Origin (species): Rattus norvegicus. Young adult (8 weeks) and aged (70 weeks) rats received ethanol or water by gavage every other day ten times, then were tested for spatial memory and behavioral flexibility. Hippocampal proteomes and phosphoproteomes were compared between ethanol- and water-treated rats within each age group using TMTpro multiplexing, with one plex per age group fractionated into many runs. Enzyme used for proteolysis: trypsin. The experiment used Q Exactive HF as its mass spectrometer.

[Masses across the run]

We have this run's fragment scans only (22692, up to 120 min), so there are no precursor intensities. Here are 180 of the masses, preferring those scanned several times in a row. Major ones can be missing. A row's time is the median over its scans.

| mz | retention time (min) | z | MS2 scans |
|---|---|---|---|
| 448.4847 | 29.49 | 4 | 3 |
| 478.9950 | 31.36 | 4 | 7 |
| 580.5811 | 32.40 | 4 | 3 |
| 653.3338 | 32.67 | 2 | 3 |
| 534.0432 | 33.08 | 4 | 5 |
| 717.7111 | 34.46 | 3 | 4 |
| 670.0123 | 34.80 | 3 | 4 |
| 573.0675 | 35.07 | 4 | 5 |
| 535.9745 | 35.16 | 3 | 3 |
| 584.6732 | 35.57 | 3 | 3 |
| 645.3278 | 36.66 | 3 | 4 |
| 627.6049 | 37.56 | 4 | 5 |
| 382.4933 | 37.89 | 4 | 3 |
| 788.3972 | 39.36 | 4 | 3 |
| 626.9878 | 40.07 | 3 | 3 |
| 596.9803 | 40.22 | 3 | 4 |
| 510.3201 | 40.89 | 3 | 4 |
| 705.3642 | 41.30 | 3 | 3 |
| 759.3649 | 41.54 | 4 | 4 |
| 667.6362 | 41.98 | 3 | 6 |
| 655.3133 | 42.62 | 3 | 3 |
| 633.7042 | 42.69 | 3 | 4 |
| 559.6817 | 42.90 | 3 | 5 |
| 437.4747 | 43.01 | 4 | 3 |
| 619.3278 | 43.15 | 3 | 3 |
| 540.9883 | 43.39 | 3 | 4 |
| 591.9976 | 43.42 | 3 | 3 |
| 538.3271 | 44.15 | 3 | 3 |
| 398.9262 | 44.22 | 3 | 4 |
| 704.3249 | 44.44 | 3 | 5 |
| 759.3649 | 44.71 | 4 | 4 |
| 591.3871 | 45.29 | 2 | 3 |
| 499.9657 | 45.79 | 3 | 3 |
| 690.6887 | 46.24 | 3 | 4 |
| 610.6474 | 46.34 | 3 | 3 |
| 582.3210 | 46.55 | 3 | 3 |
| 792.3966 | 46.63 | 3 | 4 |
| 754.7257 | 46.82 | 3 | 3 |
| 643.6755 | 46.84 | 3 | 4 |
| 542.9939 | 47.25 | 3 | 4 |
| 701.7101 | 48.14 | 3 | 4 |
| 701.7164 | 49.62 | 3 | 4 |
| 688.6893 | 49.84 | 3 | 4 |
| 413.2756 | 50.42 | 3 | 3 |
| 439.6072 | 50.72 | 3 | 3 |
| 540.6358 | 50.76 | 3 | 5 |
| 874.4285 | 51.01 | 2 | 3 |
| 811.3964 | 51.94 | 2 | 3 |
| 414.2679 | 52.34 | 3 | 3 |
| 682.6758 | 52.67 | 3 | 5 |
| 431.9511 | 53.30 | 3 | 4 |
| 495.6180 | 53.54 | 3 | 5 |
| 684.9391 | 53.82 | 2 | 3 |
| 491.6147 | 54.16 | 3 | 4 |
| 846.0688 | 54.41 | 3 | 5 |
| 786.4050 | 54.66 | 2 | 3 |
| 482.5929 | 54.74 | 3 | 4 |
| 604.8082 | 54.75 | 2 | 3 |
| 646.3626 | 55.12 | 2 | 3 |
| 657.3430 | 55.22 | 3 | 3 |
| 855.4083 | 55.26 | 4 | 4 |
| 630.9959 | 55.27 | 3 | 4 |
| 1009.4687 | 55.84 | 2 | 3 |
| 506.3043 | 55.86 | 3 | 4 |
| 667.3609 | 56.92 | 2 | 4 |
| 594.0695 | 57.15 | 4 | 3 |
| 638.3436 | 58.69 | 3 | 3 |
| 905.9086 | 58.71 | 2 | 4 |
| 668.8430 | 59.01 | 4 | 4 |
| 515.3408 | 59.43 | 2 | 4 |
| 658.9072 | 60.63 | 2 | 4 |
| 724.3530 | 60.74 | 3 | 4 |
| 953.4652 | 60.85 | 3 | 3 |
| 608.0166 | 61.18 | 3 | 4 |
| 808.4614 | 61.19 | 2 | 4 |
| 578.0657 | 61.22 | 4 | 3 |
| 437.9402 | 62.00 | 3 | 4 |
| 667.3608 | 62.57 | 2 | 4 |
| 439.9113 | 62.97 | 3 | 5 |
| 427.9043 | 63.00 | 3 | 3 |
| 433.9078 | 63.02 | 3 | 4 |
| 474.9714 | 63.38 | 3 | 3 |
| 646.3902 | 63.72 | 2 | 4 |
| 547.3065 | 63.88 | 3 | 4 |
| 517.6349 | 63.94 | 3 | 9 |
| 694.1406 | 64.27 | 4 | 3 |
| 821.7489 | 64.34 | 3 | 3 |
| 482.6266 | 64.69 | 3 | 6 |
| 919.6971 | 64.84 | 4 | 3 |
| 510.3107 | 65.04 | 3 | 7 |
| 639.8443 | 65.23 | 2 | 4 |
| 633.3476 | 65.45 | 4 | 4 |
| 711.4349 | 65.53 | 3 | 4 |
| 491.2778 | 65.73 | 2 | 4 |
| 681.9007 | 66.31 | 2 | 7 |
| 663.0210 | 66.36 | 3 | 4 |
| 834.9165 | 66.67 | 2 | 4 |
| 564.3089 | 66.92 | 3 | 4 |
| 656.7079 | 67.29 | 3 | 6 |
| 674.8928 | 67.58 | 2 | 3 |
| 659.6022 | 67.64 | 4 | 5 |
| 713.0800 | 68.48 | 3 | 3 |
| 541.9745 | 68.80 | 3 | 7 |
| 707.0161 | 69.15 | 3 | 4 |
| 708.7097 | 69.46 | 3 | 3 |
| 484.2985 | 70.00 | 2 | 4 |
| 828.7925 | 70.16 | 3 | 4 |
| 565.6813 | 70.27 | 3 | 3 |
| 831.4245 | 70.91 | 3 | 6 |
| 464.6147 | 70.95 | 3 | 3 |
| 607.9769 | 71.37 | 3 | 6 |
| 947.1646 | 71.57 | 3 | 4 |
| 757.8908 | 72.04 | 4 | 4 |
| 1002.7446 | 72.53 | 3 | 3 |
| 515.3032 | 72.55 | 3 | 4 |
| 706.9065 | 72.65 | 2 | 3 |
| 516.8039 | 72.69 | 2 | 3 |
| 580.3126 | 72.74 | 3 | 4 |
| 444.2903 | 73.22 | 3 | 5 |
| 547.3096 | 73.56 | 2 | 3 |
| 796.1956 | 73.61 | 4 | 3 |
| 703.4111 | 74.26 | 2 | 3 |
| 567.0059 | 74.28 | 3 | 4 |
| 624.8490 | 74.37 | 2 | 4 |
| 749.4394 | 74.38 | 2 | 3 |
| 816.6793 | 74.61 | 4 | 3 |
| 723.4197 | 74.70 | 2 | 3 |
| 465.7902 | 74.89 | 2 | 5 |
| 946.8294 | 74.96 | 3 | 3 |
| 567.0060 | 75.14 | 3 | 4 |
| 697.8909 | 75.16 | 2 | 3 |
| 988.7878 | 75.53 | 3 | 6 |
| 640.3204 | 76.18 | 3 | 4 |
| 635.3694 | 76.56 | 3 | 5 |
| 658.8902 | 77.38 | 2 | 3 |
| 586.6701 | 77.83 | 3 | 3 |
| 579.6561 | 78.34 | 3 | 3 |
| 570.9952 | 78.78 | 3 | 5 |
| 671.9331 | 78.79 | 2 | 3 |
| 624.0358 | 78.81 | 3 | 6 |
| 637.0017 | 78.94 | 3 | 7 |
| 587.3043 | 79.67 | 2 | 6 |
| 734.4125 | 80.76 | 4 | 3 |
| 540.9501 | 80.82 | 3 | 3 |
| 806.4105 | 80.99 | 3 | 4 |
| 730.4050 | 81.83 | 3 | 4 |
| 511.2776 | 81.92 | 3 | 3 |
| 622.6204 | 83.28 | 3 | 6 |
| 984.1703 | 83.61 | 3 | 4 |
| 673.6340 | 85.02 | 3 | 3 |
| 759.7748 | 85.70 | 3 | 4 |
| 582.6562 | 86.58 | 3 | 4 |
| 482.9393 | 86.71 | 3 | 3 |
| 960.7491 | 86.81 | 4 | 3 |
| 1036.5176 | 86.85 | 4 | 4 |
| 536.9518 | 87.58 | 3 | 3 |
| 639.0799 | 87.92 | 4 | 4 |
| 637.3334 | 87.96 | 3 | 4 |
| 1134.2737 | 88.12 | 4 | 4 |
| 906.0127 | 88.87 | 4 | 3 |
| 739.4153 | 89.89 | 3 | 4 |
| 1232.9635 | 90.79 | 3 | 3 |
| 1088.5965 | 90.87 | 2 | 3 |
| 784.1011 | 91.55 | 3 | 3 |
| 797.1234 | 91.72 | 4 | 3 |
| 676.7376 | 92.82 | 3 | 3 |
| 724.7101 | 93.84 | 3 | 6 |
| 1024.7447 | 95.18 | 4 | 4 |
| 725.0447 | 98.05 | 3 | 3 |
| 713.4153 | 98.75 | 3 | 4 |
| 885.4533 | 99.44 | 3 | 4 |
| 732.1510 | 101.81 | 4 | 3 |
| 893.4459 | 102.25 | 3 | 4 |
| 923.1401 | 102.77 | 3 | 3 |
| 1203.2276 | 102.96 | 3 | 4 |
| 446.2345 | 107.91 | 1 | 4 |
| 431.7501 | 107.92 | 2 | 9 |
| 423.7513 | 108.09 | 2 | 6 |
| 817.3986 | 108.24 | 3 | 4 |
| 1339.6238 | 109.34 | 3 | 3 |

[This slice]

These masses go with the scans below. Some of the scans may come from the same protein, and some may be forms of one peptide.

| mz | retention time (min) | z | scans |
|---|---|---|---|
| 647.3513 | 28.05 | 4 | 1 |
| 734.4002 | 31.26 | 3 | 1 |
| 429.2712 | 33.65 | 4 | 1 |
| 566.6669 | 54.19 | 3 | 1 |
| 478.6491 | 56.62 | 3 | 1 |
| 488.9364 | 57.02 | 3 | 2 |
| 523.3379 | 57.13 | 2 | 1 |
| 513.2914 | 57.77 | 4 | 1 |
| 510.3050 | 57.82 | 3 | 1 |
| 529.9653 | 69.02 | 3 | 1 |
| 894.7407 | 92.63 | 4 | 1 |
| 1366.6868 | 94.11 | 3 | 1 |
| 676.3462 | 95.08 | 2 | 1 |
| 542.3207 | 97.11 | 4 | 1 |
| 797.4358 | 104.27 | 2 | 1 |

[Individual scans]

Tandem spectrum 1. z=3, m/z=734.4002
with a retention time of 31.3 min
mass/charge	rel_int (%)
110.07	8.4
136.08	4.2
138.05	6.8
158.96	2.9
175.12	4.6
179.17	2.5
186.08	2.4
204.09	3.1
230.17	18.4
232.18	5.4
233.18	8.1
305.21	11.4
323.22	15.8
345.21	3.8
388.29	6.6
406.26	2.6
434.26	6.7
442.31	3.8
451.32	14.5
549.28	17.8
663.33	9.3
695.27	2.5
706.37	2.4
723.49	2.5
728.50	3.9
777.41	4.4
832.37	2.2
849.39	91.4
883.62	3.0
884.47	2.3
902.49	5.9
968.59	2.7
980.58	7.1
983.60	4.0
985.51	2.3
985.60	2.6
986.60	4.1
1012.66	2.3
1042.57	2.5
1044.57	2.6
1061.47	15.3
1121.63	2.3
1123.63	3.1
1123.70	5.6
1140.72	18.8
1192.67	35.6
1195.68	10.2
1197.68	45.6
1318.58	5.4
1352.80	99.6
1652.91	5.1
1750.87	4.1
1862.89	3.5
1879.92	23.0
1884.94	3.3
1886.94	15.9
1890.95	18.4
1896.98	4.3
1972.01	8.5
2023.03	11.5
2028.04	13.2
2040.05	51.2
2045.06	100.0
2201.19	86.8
Ion assignments: 451.32 y1 +K[+304.2071]; 883.62 y2 +K[+304.2071]; 442.31 y2(2+); 1012.66 y3 +E; 1140.72 y4 +Q; 1352.80 y6 +PD; 1652.91 y9 +NAD; 884.47 y10(2+) +N[+0.9840]; 434.26 b1 +[+304.2071]-E; 549.28 b2 +N[+0.9840]; 663.33 b3 +N; 849.39 b5 +AD; 1061.47 b7 +PD; 1318.58 b9 +QE; 1750.87 b10 +K[+304.2071]; 1123.70 y4-NH3; 832.37 b5-NH3; 406.26 a1; 2201.19 precursor; 902.49 int. PDQEK[+304.2071]; 305.21 cleaved tag
Possible sequences:
1) [+304.2071]-EN[+0.9840]NADPDQEK[+304.2071]K[+304.2071]: 0.99
From: Kinesin family member 21A (Kif21a, D4A1V5)

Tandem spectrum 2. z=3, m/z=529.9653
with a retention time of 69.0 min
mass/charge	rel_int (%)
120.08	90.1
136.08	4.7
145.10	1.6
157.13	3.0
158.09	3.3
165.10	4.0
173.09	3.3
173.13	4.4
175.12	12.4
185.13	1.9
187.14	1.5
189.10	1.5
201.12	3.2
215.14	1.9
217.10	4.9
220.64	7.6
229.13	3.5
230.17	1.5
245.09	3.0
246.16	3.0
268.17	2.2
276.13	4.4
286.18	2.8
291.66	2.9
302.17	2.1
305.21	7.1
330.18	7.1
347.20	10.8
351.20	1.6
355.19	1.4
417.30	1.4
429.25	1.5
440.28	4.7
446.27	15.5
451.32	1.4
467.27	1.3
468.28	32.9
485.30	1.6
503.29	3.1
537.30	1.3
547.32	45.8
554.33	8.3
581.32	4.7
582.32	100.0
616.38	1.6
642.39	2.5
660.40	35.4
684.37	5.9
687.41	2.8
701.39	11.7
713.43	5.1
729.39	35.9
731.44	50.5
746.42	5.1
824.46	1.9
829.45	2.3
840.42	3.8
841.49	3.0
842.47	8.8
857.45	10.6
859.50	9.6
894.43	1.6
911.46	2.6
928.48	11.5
Ion assignments: 175.12 y1 +R; 246.16 y2 +A; 347.20 y3 +T; 446.27 y4 +V; 547.32 y5 +T; 660.40 y6 +L; 731.44 y7 +A; 859.50 y8 +Q; 468.28 b1 +[+304.2071]-Y; 582.32 b2 +N; 729.39 b3 +F; 857.45 b4 +Q; 928.48 b5 +A; 158.09 y1-NH3; 229.13 y2-NH3; 330.18 y3-NH3; 165.10 y3-H2O(2+); 429.25 y4-NH3; 642.39 y6-H2O; 713.43 y7-H2O; 841.49 y8-H2O; 842.47 y8-NH3; 840.42 b4-NH3; 911.46 b5-NH3; 440.28 a1; 554.33 a2; 701.39 a3; 829.45 a4; 145.10 int. TA-CO; 157.13 int. AL-CO; 173.09 int. TA; 173.13 int. TV-CO; 185.13 int. AL; 187.14 int. LT-CO; 201.12 int. TV; 215.14 int. LT; 268.17 int. ALT-H2O; 276.13 int. FQ; 286.18 int. ALT; 302.17 int. TVT; 120.08 imm. F; 136.08 imm. Y; 305.21 cleaved tag
Possible sequences:
1) [+304.2071]-YNFQALTVTAR: 0.99
From: Contactin associated protein 2 (Cntnap2, A0A8I6GH02)

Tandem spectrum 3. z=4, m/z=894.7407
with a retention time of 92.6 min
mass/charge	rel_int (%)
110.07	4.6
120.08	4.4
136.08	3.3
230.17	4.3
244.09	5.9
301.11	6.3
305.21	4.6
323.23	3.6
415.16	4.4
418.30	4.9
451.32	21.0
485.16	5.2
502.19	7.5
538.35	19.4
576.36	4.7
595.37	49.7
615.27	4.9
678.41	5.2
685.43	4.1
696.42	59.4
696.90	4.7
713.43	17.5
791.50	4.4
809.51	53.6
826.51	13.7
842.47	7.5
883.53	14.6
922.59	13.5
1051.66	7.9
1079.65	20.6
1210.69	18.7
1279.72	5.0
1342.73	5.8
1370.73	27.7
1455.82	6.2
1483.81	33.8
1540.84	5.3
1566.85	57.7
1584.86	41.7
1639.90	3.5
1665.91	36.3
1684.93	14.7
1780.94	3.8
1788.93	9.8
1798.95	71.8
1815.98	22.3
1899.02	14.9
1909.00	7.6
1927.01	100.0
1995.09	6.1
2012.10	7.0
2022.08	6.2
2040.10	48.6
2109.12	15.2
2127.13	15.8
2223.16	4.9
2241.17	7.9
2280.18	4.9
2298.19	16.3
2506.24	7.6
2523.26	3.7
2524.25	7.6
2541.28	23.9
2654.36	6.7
Ion assignments: 451.32 y1 +K[+304.2071]; 538.35 y2 +S; 595.37 y3 +G; 696.42 y4 +T; 809.51 y5 +I; 922.59 y6 +I; 418.30 b1 +[+304.2071]-L; 576.36 b3 +TG; 713.43 b4 +H; 826.51 b5 +L; 883.53 b6 +G; 1079.65 b8 +PV; 1210.69 b9 +M; 1370.73 b10 +C[+57.0215]; 1483.81 b11 +L; 1584.86 b12 +T; 842.47 b13(2+) +V; 1798.95 b14 +D; 1927.01 b15 +Q; 2040.10 b16 +I; 2127.13 b17 +S; 2241.17 b18 +N; 2298.19 b19 +G; 2541.28 b21 +QD; 2654.36 b22 +L; 678.41 y4-H2O; 791.50 y5-H2O; 1566.85 b12-H2O; 1665.91 b13-H2O; 1780.94 b14-H2O; 1909.00 b15-H2O; 2022.08 b16-H2O; 2109.12 b17-H2O; 2223.16 b18-H2O; 2280.18 b19-H2O; 2523.26 b21-H2O; 2524.25 b21-NH3; 685.43 a4; 1051.66 a8; 1342.73 a10; 1455.82 a11; 1899.02 a15; 2012.10 a16; 244.09 int. DQ; 301.11 int. GQD; 415.16 int. NGQD; 110.07 imm. H; 305.21 cleaved tag
Possible sequences:
1) [+304.2071]-LTGHLGPVMC[+57.0215]LTVDQISNGQDLIITGSK[+304.2071]: 0.99
From: Kinesin family member 21A (Kif21a, D4A1V5)

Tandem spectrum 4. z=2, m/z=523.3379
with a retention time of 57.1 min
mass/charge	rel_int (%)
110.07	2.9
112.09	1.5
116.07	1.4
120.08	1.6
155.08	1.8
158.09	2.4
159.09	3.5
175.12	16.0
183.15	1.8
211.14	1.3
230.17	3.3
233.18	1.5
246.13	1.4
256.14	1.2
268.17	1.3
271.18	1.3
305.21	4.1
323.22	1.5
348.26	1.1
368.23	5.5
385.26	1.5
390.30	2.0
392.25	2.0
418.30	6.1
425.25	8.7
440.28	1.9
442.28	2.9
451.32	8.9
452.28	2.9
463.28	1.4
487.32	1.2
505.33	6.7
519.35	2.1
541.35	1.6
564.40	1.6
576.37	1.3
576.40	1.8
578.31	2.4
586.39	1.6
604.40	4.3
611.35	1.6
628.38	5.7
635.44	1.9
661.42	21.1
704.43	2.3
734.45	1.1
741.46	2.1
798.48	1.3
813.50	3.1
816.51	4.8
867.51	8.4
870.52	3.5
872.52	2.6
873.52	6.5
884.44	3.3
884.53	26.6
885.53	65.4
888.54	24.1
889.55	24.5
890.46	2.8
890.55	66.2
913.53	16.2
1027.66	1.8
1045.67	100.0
Ion assignments: 175.12 y1 +R; 385.26 y3 +PL; 442.28 y4 +G; 541.35 y5 +V; 271.18 y5(2+); 628.38 y6 +S; 418.30 b1 +[+304.2071]-L; 505.33 b2 +S; 604.40 b3 +V; 661.42 b4 +G; 158.09 y1-NH3; 368.23 y3-NH3; 425.25 y4-NH3; 611.35 y6-NH3; 487.32 b2-H2O; 586.39 b3-H2O; 390.30 a1; 576.40 a3; 1045.67 precursor; 112.09 imm. R-NH3; 305.21 cleaved tag
Possible sequences:
1) [+304.2071]-LSVGPLR: 0.90
2) [+304.2071]-ISVGPIR: 0.10
From: Contactin associated protein 2 (Cntnap2, A0A8I6GH02)

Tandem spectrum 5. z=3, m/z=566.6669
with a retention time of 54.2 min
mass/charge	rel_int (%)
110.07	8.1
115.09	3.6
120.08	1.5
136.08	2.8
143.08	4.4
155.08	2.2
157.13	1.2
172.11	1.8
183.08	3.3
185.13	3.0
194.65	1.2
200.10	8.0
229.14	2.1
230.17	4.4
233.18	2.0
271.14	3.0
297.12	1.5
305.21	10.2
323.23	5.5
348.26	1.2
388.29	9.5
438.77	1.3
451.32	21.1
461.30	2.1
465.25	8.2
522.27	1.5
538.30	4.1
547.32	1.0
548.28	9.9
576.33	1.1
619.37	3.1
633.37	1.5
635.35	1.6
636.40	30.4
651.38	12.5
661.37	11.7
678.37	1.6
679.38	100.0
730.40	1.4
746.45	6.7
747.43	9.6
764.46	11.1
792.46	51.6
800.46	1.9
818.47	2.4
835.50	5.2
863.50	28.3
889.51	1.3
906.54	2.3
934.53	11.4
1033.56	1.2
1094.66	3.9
Ion assignments: 451.32 y1 +K[+304.2071]; 636.40 y3 +AN; 764.46 y4 +Q; 835.50 y5 +A; 906.54 y6 +A; 465.25 b1 +[+304.2071]-C[+57.0215]; 679.38 b3 +TL; 792.46 b4 +L; 863.50 b5 +A; 934.53 b6 +A; 619.37 y3-NH3; 746.45 y4-H2O; 747.43 y4-NH3; 818.47 y5-NH3; 889.51 y6-NH3; 548.28 b2-H2O; 661.37 b3-H2O; 538.30 a2; 651.38 a3; 115.09 int. AA-CO; 143.08 int. AA; 157.13 int. LA-CO; 172.11 int. AQ-CO; 185.13 int. LA; 200.10 int. AQ; 271.14 int. AAQ; 305.21 cleaved tag
Possible sequences:
1) [+304.2071]-C[+57.0215]TLLAAQANK[+304.2071]: 0.99
From: Ankyrin repeat and FYVE domain containing 1 (Ankfy1, A0A8I5Y6Q8)

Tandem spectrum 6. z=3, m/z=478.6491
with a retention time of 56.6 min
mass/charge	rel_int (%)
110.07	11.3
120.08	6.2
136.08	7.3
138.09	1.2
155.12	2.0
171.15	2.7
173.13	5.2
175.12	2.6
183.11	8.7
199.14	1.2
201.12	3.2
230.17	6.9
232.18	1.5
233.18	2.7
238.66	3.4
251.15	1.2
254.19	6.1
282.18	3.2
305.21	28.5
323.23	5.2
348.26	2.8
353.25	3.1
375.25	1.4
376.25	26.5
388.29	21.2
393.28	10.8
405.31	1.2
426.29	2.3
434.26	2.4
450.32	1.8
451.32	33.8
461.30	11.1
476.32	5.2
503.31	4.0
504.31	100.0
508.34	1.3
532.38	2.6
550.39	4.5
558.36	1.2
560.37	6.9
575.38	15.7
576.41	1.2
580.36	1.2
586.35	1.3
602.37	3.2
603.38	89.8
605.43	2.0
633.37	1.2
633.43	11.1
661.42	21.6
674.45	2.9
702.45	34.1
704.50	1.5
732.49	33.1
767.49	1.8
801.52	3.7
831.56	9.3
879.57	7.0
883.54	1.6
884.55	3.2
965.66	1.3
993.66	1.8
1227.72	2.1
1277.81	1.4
Ion assignments: 451.32 y1 +K[+304.2071]; 550.39 y2 +V; 633.43 y3 +T[-18.0106]; 732.49 y4 +V; 831.56 y5 +V; 376.25 b1 +[+304.2071]-A; 504.31 b2 +Q; 603.38 b3 +V; 702.45 b4 +V; 801.52 b5 +V; 884.55 b6 +T[-18.0106]; 532.38 y2-H2O; 586.35 b3-NH3; 348.26 a1; 476.32 a2; 575.38 a3; 674.45 a4; 155.12 int. VT[-18.0106]-CO; 171.15 int. VV-CO; 183.11 int. VT[-18.0106]; 199.14 int. VV; 282.18 int. VVT[-18.0106]; 305.21 cleaved tag
Possible sequences:
1) [+304.2071]-AQVVVT[-18.0106]VK[+304.2071]: 0.90
From: Protocadherin 1 (Pcdh1, A0A8I5XVV3)

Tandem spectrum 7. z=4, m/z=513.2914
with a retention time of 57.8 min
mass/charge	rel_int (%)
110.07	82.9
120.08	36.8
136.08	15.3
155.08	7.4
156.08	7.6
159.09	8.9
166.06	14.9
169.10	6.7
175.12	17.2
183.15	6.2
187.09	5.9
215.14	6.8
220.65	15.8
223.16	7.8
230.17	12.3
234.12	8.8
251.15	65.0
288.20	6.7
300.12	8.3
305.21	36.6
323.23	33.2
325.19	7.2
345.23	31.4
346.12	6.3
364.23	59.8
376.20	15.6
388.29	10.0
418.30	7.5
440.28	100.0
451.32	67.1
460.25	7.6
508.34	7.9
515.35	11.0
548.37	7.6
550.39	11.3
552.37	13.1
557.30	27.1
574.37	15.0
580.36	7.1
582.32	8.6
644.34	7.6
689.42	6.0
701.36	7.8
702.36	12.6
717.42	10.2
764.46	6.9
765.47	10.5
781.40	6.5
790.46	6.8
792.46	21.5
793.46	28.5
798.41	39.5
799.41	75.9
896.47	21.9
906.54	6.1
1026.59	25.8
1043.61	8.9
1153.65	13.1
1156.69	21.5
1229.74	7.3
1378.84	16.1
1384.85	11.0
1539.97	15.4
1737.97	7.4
Ion assignments: 175.12 y1 +R; 345.23 y3 +LG; 460.25 y4 +D; 557.30 y5 +P; 644.34 y6 +S; 701.36 y7 +G; 798.41 y8 +P; 418.30 b1 +[+304.2071]-I; 300.12 int. SPD; 325.19 int. PLN; 110.07 imm. H; 136.08 imm. Y; 305.21 cleaved tag
Possible sequences:
1) [+304.2071]-IHLPLNYPPGSPDLGR: 0.99
From: Protocadherin 1 (Pcdh1, A0A8I5XVV3)

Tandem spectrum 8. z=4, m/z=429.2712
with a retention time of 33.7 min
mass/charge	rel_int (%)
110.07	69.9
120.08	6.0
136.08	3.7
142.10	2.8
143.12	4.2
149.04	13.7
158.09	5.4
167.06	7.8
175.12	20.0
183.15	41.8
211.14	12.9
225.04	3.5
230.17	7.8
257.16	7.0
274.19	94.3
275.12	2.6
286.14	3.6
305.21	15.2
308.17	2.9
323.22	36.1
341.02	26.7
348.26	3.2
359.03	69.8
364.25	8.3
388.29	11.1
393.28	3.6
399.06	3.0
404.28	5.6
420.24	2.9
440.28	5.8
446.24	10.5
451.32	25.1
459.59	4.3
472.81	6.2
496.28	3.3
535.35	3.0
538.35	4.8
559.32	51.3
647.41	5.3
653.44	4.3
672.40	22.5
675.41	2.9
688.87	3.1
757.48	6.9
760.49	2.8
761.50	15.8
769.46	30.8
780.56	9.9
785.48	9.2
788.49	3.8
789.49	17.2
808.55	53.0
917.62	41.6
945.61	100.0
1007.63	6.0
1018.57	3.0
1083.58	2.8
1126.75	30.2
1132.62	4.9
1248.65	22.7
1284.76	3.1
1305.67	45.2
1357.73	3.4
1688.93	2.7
Ion assignments: 175.12 y1 +R; 274.19 y2 +V; 446.24 y4 +GD; 559.32 y5 +I; 672.40 y6 +I; 769.46 y7 +P; 808.55 b2 +[+304.2071]-AK[+304.2071]; 945.61 b3 +H; 158.09 y1-NH3; 257.16 y2-NH3; 348.26 a1; 780.56 a2; 917.62 a3; 183.15 int. PI-CO; 211.14 int. PI; 286.14 int. IGD; 496.28 int. PIIGD; 110.07 imm. H; 305.21 cleaved tag
Possible sequences:
1) [+304.2071]-AK[+304.2071]HPIIGDVR: 0.99
From: 5-phosphohydroxy-L-lysine phospho-lyase (Phykpl, A0A8J8XD81)

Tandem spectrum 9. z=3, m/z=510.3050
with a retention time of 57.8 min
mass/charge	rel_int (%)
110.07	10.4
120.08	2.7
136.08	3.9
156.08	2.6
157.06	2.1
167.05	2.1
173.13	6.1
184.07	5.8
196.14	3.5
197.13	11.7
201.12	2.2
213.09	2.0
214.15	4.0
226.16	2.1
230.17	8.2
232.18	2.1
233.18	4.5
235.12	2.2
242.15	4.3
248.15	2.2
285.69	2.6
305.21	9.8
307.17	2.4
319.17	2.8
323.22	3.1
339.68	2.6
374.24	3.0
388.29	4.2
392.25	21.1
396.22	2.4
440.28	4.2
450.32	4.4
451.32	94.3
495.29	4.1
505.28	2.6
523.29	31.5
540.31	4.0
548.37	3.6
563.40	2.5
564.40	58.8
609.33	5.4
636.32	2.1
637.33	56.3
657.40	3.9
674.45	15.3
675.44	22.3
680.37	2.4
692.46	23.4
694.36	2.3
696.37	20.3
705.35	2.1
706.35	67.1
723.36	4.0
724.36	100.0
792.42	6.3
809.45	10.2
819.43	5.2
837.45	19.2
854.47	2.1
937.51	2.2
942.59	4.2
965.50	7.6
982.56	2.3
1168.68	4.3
Ion assignments: 451.32 y1 +K[+304.2071]; 226.16 y1(2+); 564.40 y2 +I; 692.46 y3 +Q; 392.25 b1 +[+304.2071]-S; 523.29 b2 +M; 637.33 b3 +N; 724.36 b4 +S; 837.45 b5 +L; 965.50 b6 +Q; 674.45 y3-H2O; 675.44 y3-NH3; 505.28 b2-H2O; 706.35 b4-H2O; 819.43 b5-H2O; 495.29 a2; 609.33 a3; 696.37 a4; 809.45 a5; 937.51 a6; 173.13 int. SL-CO; 201.12 int. SL; 214.15 int. LQ-CO; 242.15 int. LQ; 305.21 cleaved tag
Possible sequences:
1) [+304.2071]-SMNSLQIK[+304.2071]: 0.99
From: RNA helicase (Ddx19a, A0A8J8Y6U2)

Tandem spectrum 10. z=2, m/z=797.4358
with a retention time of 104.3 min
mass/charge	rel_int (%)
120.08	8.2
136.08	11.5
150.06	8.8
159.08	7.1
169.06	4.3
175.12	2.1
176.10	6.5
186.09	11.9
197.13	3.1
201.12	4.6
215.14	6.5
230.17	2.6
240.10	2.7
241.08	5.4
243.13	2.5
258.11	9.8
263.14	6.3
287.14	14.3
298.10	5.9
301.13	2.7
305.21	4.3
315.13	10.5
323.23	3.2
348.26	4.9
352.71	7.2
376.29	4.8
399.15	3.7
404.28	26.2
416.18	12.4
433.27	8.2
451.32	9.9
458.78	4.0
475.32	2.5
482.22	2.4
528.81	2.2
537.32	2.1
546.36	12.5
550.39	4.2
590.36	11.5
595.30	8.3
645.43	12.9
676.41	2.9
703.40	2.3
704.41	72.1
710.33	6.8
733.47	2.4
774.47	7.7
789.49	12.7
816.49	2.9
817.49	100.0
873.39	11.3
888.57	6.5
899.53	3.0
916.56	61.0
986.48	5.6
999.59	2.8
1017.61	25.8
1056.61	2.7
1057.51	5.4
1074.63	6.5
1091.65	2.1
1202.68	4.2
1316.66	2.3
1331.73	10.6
Ion assignments: 150.06 y1 +M; 263.14 y2 +I; 404.28 b1 +[+304.2071]-V; 590.36 b2 +W; 704.41 b3 +N; 817.49 b4 +L; 916.56 b5 +V; 1017.61 b6 +T; 1074.63 b7 +G; 1202.68 b8 +Q; 1331.73 b9 +E; 899.53 b5-NH3; 999.59 b6-H2O; 1056.61 b7-H2O; 376.29 a1; 676.41 a3; 789.49 a4; 888.57 a5; 159.08 int. TG; 186.09 int. GQ; 201.12 int. VT; 215.14 int. EI-CO; 240.10 int. QE-H2O; 243.13 int. EI; 258.11 int. QE; 287.14 int. TGQ; 301.13 int. WN; 315.13 int. GQE; 416.18 int. TGQE; 305.21 cleaved tag
Possible sequences:
1) [+304.2071]-VWNLVTGQEIM: 0.99
From: Kinesin family member 21A (Kif21a, D4A1V5)

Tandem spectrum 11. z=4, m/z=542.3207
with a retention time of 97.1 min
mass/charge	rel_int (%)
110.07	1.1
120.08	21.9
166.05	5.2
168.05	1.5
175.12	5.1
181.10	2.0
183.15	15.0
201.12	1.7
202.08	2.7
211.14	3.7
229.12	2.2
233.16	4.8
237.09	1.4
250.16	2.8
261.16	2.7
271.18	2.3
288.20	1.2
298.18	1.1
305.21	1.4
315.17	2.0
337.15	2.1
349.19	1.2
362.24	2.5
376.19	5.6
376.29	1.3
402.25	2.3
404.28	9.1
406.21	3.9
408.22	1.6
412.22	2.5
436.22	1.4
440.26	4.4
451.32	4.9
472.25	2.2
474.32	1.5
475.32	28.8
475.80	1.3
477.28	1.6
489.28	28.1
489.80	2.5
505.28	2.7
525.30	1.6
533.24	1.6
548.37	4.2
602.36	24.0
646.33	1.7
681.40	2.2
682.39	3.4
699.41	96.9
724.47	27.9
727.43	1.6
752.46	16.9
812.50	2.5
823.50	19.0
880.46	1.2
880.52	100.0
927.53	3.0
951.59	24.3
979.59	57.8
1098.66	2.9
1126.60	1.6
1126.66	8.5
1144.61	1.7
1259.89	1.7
Ion assignments: 175.12 y1 +R; 288.20 y2 +I; 402.25 y3 +N; 489.28 y4 +S; 602.36 y5 +I; 699.41 y6 +P; 812.50 y7 +I; 927.53 y8 +D; 404.28 b1 +[+304.2071]-V; 475.32 b2 +A; 752.46 b5 +PT[-18.0106]P; 823.50 b6 +A; 880.52 b7 +G; 979.59 b8 +V; 1126.66 b9 +F; 271.18 y2-NH3; 472.25 y4-NH3; 681.40 y6-H2O; 682.39 y6-NH3; 376.29 a1; 724.47 a5; 951.59 a8; 1098.66 a9; 181.10 int. PT[-18.0106]; 183.15 int. IP-CO; 201.12 int. IS; 202.08 int. SN; 211.14 int. IP; 229.12 int. ID; 233.16 int. FI-CO; 261.16 int. FI; 298.18 int. PIS; 315.17 int. ISN; 349.19 int. APT[-18.0106]P; 376.19 int. FID; 406.21 int. PT[-18.0106]PAG; 412.22 int. PISN; 505.28 int. PT[-18.0106]PAGV; 525.30 int. PISNI; 120.08 imm. F; 305.21 cleaved tag
Possible sequences:
1) [+304.2071]-VAPT[-18.0106]PAGVFIDIPISNIR: 0.85
From: Dihydrolipoyllysine-residue acetyltransferase component of pyruvate dehydrogenase complex, mitochondrial (Dlat, P08461)

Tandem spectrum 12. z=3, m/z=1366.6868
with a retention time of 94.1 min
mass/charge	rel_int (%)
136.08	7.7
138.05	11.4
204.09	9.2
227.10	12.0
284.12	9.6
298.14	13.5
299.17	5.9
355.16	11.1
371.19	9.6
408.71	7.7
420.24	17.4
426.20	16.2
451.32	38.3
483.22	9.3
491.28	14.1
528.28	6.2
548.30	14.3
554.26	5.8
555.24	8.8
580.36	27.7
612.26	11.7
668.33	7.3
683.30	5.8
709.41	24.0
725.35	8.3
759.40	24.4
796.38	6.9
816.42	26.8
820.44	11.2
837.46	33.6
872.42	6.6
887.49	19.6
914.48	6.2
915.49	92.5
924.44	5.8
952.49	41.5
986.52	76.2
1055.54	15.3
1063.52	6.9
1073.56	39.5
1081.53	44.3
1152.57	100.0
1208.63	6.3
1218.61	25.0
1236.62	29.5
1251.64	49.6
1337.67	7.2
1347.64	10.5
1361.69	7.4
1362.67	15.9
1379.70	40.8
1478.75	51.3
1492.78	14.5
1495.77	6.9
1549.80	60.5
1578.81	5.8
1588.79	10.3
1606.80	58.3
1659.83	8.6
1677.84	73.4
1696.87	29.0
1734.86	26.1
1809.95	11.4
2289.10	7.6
Ion assignments: 451.32 y1 +K[+304.2071]; 580.36 y2 +E; 709.41 y3 +E; 837.46 y4 +Q; 952.49 y5 +D; 1081.53 y6 +E; 1152.57 y7 +A; 1251.64 y8 +V; 1379.70 y9 +Q; 1492.78 y10 +L; 1549.80 y11 +G; 1696.87 y12 +F; 1809.95 y13 +L; 420.24 b1 +[+304.2071]-D; 491.28 b2 +A; 548.30 b3 +G; 759.40 b5 +PN; 816.42 b6 +G; 915.49 b7 +V; 986.52 b8 +A; 1073.56 b9 +S; 1236.62 b10 +Y; 1478.75 b12 +EL; 1606.80 b13 +Q; 1677.84 b14 +A; 1734.86 b15 +G; 2289.10 b20; 820.44 y4-NH3; 1063.52 y6-H2O; 1361.69 y9-H2O; 1362.67 y9-NH3; 1055.54 b9-H2O; 1218.61 b10-H2O; 1347.64 b11-H2O; 1588.79 b13-H2O; 1659.83 b14-H2O; 887.49 a7; 1208.63 a10; 1578.81 a13; 227.10 int. PE; 284.12 int. GPE; 298.14 int. PEA; 299.17 int. GLQ; 355.16 int. AGPE; 371.19 int. ELQ; 426.20 int. PEAQ; 555.24 int. PEAQE; 668.33 int. PEAQEL; 136.08 imm. Y
Possible sequences:
1) [+304.2071]-DAGPNGVASYELQAGPEAQELFGLQVAEDQEEK[+304.2071]: 0.99
From: Protocadherin 1 (Pcdh1, A0A8I5XVV3)

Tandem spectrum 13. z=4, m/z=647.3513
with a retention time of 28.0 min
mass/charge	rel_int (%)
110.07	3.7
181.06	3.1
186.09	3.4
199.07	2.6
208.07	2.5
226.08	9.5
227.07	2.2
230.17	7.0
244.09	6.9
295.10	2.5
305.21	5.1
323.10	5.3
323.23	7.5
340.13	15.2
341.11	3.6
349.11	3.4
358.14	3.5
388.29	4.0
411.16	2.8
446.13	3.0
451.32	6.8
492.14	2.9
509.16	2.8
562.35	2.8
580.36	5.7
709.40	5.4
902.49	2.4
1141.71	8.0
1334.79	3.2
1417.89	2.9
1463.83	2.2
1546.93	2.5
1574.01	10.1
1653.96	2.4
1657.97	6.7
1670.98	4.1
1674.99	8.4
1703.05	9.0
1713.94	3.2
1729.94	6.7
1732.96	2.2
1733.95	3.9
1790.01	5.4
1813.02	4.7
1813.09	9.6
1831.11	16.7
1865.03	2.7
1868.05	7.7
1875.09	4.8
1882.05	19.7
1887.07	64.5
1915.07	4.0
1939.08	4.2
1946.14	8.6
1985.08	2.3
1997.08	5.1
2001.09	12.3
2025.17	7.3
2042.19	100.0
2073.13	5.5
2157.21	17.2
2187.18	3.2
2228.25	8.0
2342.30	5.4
Ion assignments: 451.32 y1 +K[+304.2071]; 580.36 y2 +E; 709.40 y3 +E; 1141.71 y4 +K[+304.2071]; 1574.01 y5 +K[+304.2071]; 1703.05 y6 +E; 1831.11 y7 +Q; 1946.14 y8 +D; 244.09 b2 +EN; 358.14 b3 +N; 562.35 y2-H2O; 1813.09 y7-H2O; 2025.17 y9-H2O; 226.08 b2-H2O; 227.07 b2-NH3; 340.13 b3-H2O; 341.11 b3-NH3; 411.16 b4-H2O; 902.49 int. PDQEK[+304.2071]; 1334.79 int. PDQEK[+304.2071]K[+304.2071]; 305.21 cleaved tag
Possible sequences:
1) ENNADPDQEK[+304.2071]K[+304.2071]EEK[+304.2071]: 0.99
From: Kinesin family member 21A (Kif21a, D4A1V5)

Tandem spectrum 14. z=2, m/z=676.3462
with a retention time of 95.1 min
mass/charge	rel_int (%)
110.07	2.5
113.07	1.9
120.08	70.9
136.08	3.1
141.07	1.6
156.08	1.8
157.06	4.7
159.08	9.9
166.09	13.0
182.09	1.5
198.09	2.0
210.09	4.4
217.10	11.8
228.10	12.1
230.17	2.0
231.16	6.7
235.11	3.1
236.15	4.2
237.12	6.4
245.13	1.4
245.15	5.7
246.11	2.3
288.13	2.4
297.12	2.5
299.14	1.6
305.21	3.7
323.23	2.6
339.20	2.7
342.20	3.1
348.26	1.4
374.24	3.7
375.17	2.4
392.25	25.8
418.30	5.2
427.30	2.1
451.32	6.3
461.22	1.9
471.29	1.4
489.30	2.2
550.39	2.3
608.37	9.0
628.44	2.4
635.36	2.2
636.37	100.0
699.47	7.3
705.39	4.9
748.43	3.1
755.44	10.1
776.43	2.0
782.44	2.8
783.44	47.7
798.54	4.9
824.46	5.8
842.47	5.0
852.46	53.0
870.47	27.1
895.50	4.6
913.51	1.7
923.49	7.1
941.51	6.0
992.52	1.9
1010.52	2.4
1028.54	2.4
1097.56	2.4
Ion assignments: 166.09 y1 +F; 237.12 y2 +A; 392.25 b1 +[+304.2071]-S; 489.30 b2 +P; 636.37 b3 +F; 783.44 b4 +F; 870.47 b5 +S; 941.51 b6 +A; 1028.54 b7 +S; 471.29 b2-H2O; 852.46 b5-H2O; 923.49 b6-H2O; 1010.52 b7-H2O; 1097.56 b8-H2O; 608.37 a3; 755.44 a4; 842.47 a5; 913.51 a6; 141.07 int. SA-H2O; 159.08 int. SA; 217.10 int. FS-H2O; 228.10 int. SAS-H2O; 235.11 int. FS; 245.13 int. PF; 246.11 int. SAS; 120.08 imm. F; 305.21 cleaved tag
Possible sequences:
1) [+304.2071]-SPFFSASSAF: 0.99
From: Kinesin family member 21A (Kif21a, D4A1V5)

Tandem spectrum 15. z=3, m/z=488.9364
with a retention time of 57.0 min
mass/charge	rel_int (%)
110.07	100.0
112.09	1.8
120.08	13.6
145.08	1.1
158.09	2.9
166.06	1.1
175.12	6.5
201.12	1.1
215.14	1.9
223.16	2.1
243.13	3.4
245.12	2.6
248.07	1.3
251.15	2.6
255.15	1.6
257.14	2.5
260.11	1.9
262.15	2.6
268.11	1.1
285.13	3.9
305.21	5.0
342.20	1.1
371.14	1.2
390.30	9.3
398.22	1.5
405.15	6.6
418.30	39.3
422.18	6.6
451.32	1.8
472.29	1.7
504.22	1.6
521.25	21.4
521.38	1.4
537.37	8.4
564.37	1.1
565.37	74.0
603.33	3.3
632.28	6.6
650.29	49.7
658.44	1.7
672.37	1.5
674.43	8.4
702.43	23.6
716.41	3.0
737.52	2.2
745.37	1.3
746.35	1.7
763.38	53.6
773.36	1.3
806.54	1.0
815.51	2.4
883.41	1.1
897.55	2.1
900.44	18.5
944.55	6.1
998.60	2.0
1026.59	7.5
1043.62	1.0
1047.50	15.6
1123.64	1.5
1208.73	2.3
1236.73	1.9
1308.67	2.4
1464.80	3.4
Ion assignments: 175.12 y1 +R; 262.15 y2 +S; 422.18 y3 +C[+57.0215]; 521.25 y4 +V; 650.29 y5 +E; 763.38 y6 +L; 900.44 y7 +H; 1047.50 y8 +F; 418.30 b1 +[+304.2071]-I; 565.37 b2 +F; 702.43 b3 +H; 815.51 b4 +L; 944.55 b5 +E; 1043.62 b6 +V; 158.09 y1-NH3; 245.12 y2-NH3; 405.15 y3-NH3; 504.22 y4-NH3; 632.28 y5-H2O; 745.37 y6-H2O; 746.35 y6-NH3; 883.41 y7-NH3; 390.30 a1; 537.37 a2; 674.43 a3; 1464.80 precursor; 215.14 int. LE-CO; 223.16 int. HL-CO; 243.13 int. LE; 248.07 int. C[+57.0215]S; 251.15 int. HL; 257.14 int. FH-CO; 260.11 int. VC[+57.0215]; 285.13 int. FH; 342.20 int. LEV; 398.22 int. FHL; 110.07 imm. H; 112.09 imm. R-NH3; 120.08 imm. F; 305.21 cleaved tag
Possible sequences:
1) [+304.2071]-IFHLEVC[+57.0215]SR: 0.99
From: RCG55706 (Stam, A0A0G2K9W6)

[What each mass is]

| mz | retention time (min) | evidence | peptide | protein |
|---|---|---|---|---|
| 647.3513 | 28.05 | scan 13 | ENNADPDQEK[+304.2071]K[+304.2071]EEK[+304.2071] | Kif21a |
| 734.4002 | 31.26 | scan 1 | [+304.2071]-EN[+0.9840]NADPDQEK[+304.2071]K[+304.2071] | Kif21a |
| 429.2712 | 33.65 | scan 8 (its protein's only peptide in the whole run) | [+304.2071]-AK[+304.2071]HPIIGDVR | Phykpl (rests on one peptide) |
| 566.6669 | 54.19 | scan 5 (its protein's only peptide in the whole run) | [+304.2071]-C[+57.0215]TLLAAQANK[+304.2071] | Ankfy1 (rests on one peptide) |
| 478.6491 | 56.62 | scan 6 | [+304.2071]-AQVVVT[-18.0106]VK[+304.2071] | Pcdh1 |
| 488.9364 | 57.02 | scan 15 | [+304.2071]-IFHLEVC[+57.0215]SR | Stam |
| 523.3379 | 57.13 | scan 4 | [+304.2071]-LSVGPLR | Cntnap2 |
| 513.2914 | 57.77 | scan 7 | [+304.2071]-IHLPLNYPPGSPDLGR | Pcdh1 |
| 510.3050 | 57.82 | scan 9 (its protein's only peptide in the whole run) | [+304.2071]-SMNSLQIK[+304.2071] | Ddx19a (rests on one peptide) |
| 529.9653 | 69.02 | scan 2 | [+304.2071]-YNFQALTVTAR | Cntnap2 |
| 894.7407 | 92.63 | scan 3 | [+304.2071]-LTGHLGPVMC[+57.0215]LTVDQISNGQDLIITGSK[+304.2071] | Kif21a |
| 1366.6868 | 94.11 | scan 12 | [+304.2071]-DAGPNGVASYELQAGPEAQELFGLQVAEDQEEK[+304.2071] | Pcdh1 |
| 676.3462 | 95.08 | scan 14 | [+304.2071]-SPFFSASSAF | Kif21a |
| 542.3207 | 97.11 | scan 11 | [+304.2071]-VAPT[-18.0106]PAGVFIDIPISNIR | Dlat |
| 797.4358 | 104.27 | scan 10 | [+304.2071]-VWNLVTGQEIM | Kif21a |

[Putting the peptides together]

- Scans 1, 3, 10, 13 and 14: 5 peptides of Kinesin family member 21A (Kif21a, D4A1V5). These scans cover residues 514-523, 576-589, 1313-1323 and 1430-1457 of its 1616 residues.
- Scans 2 and 4: 2 peptides of Contactin associated protein 2 (Cntnap2, A0A8I6GH02). These scans cover residues 784-790 and 1017-1027 of its 1332 residues.
- Scans 6, 7 and 12: 3 peptides of Protocadherin 1 (Pcdh1, A0A8I5XVV3). These scans cover residues 189-221, 364-371 and 945-960 of its 1231 residues.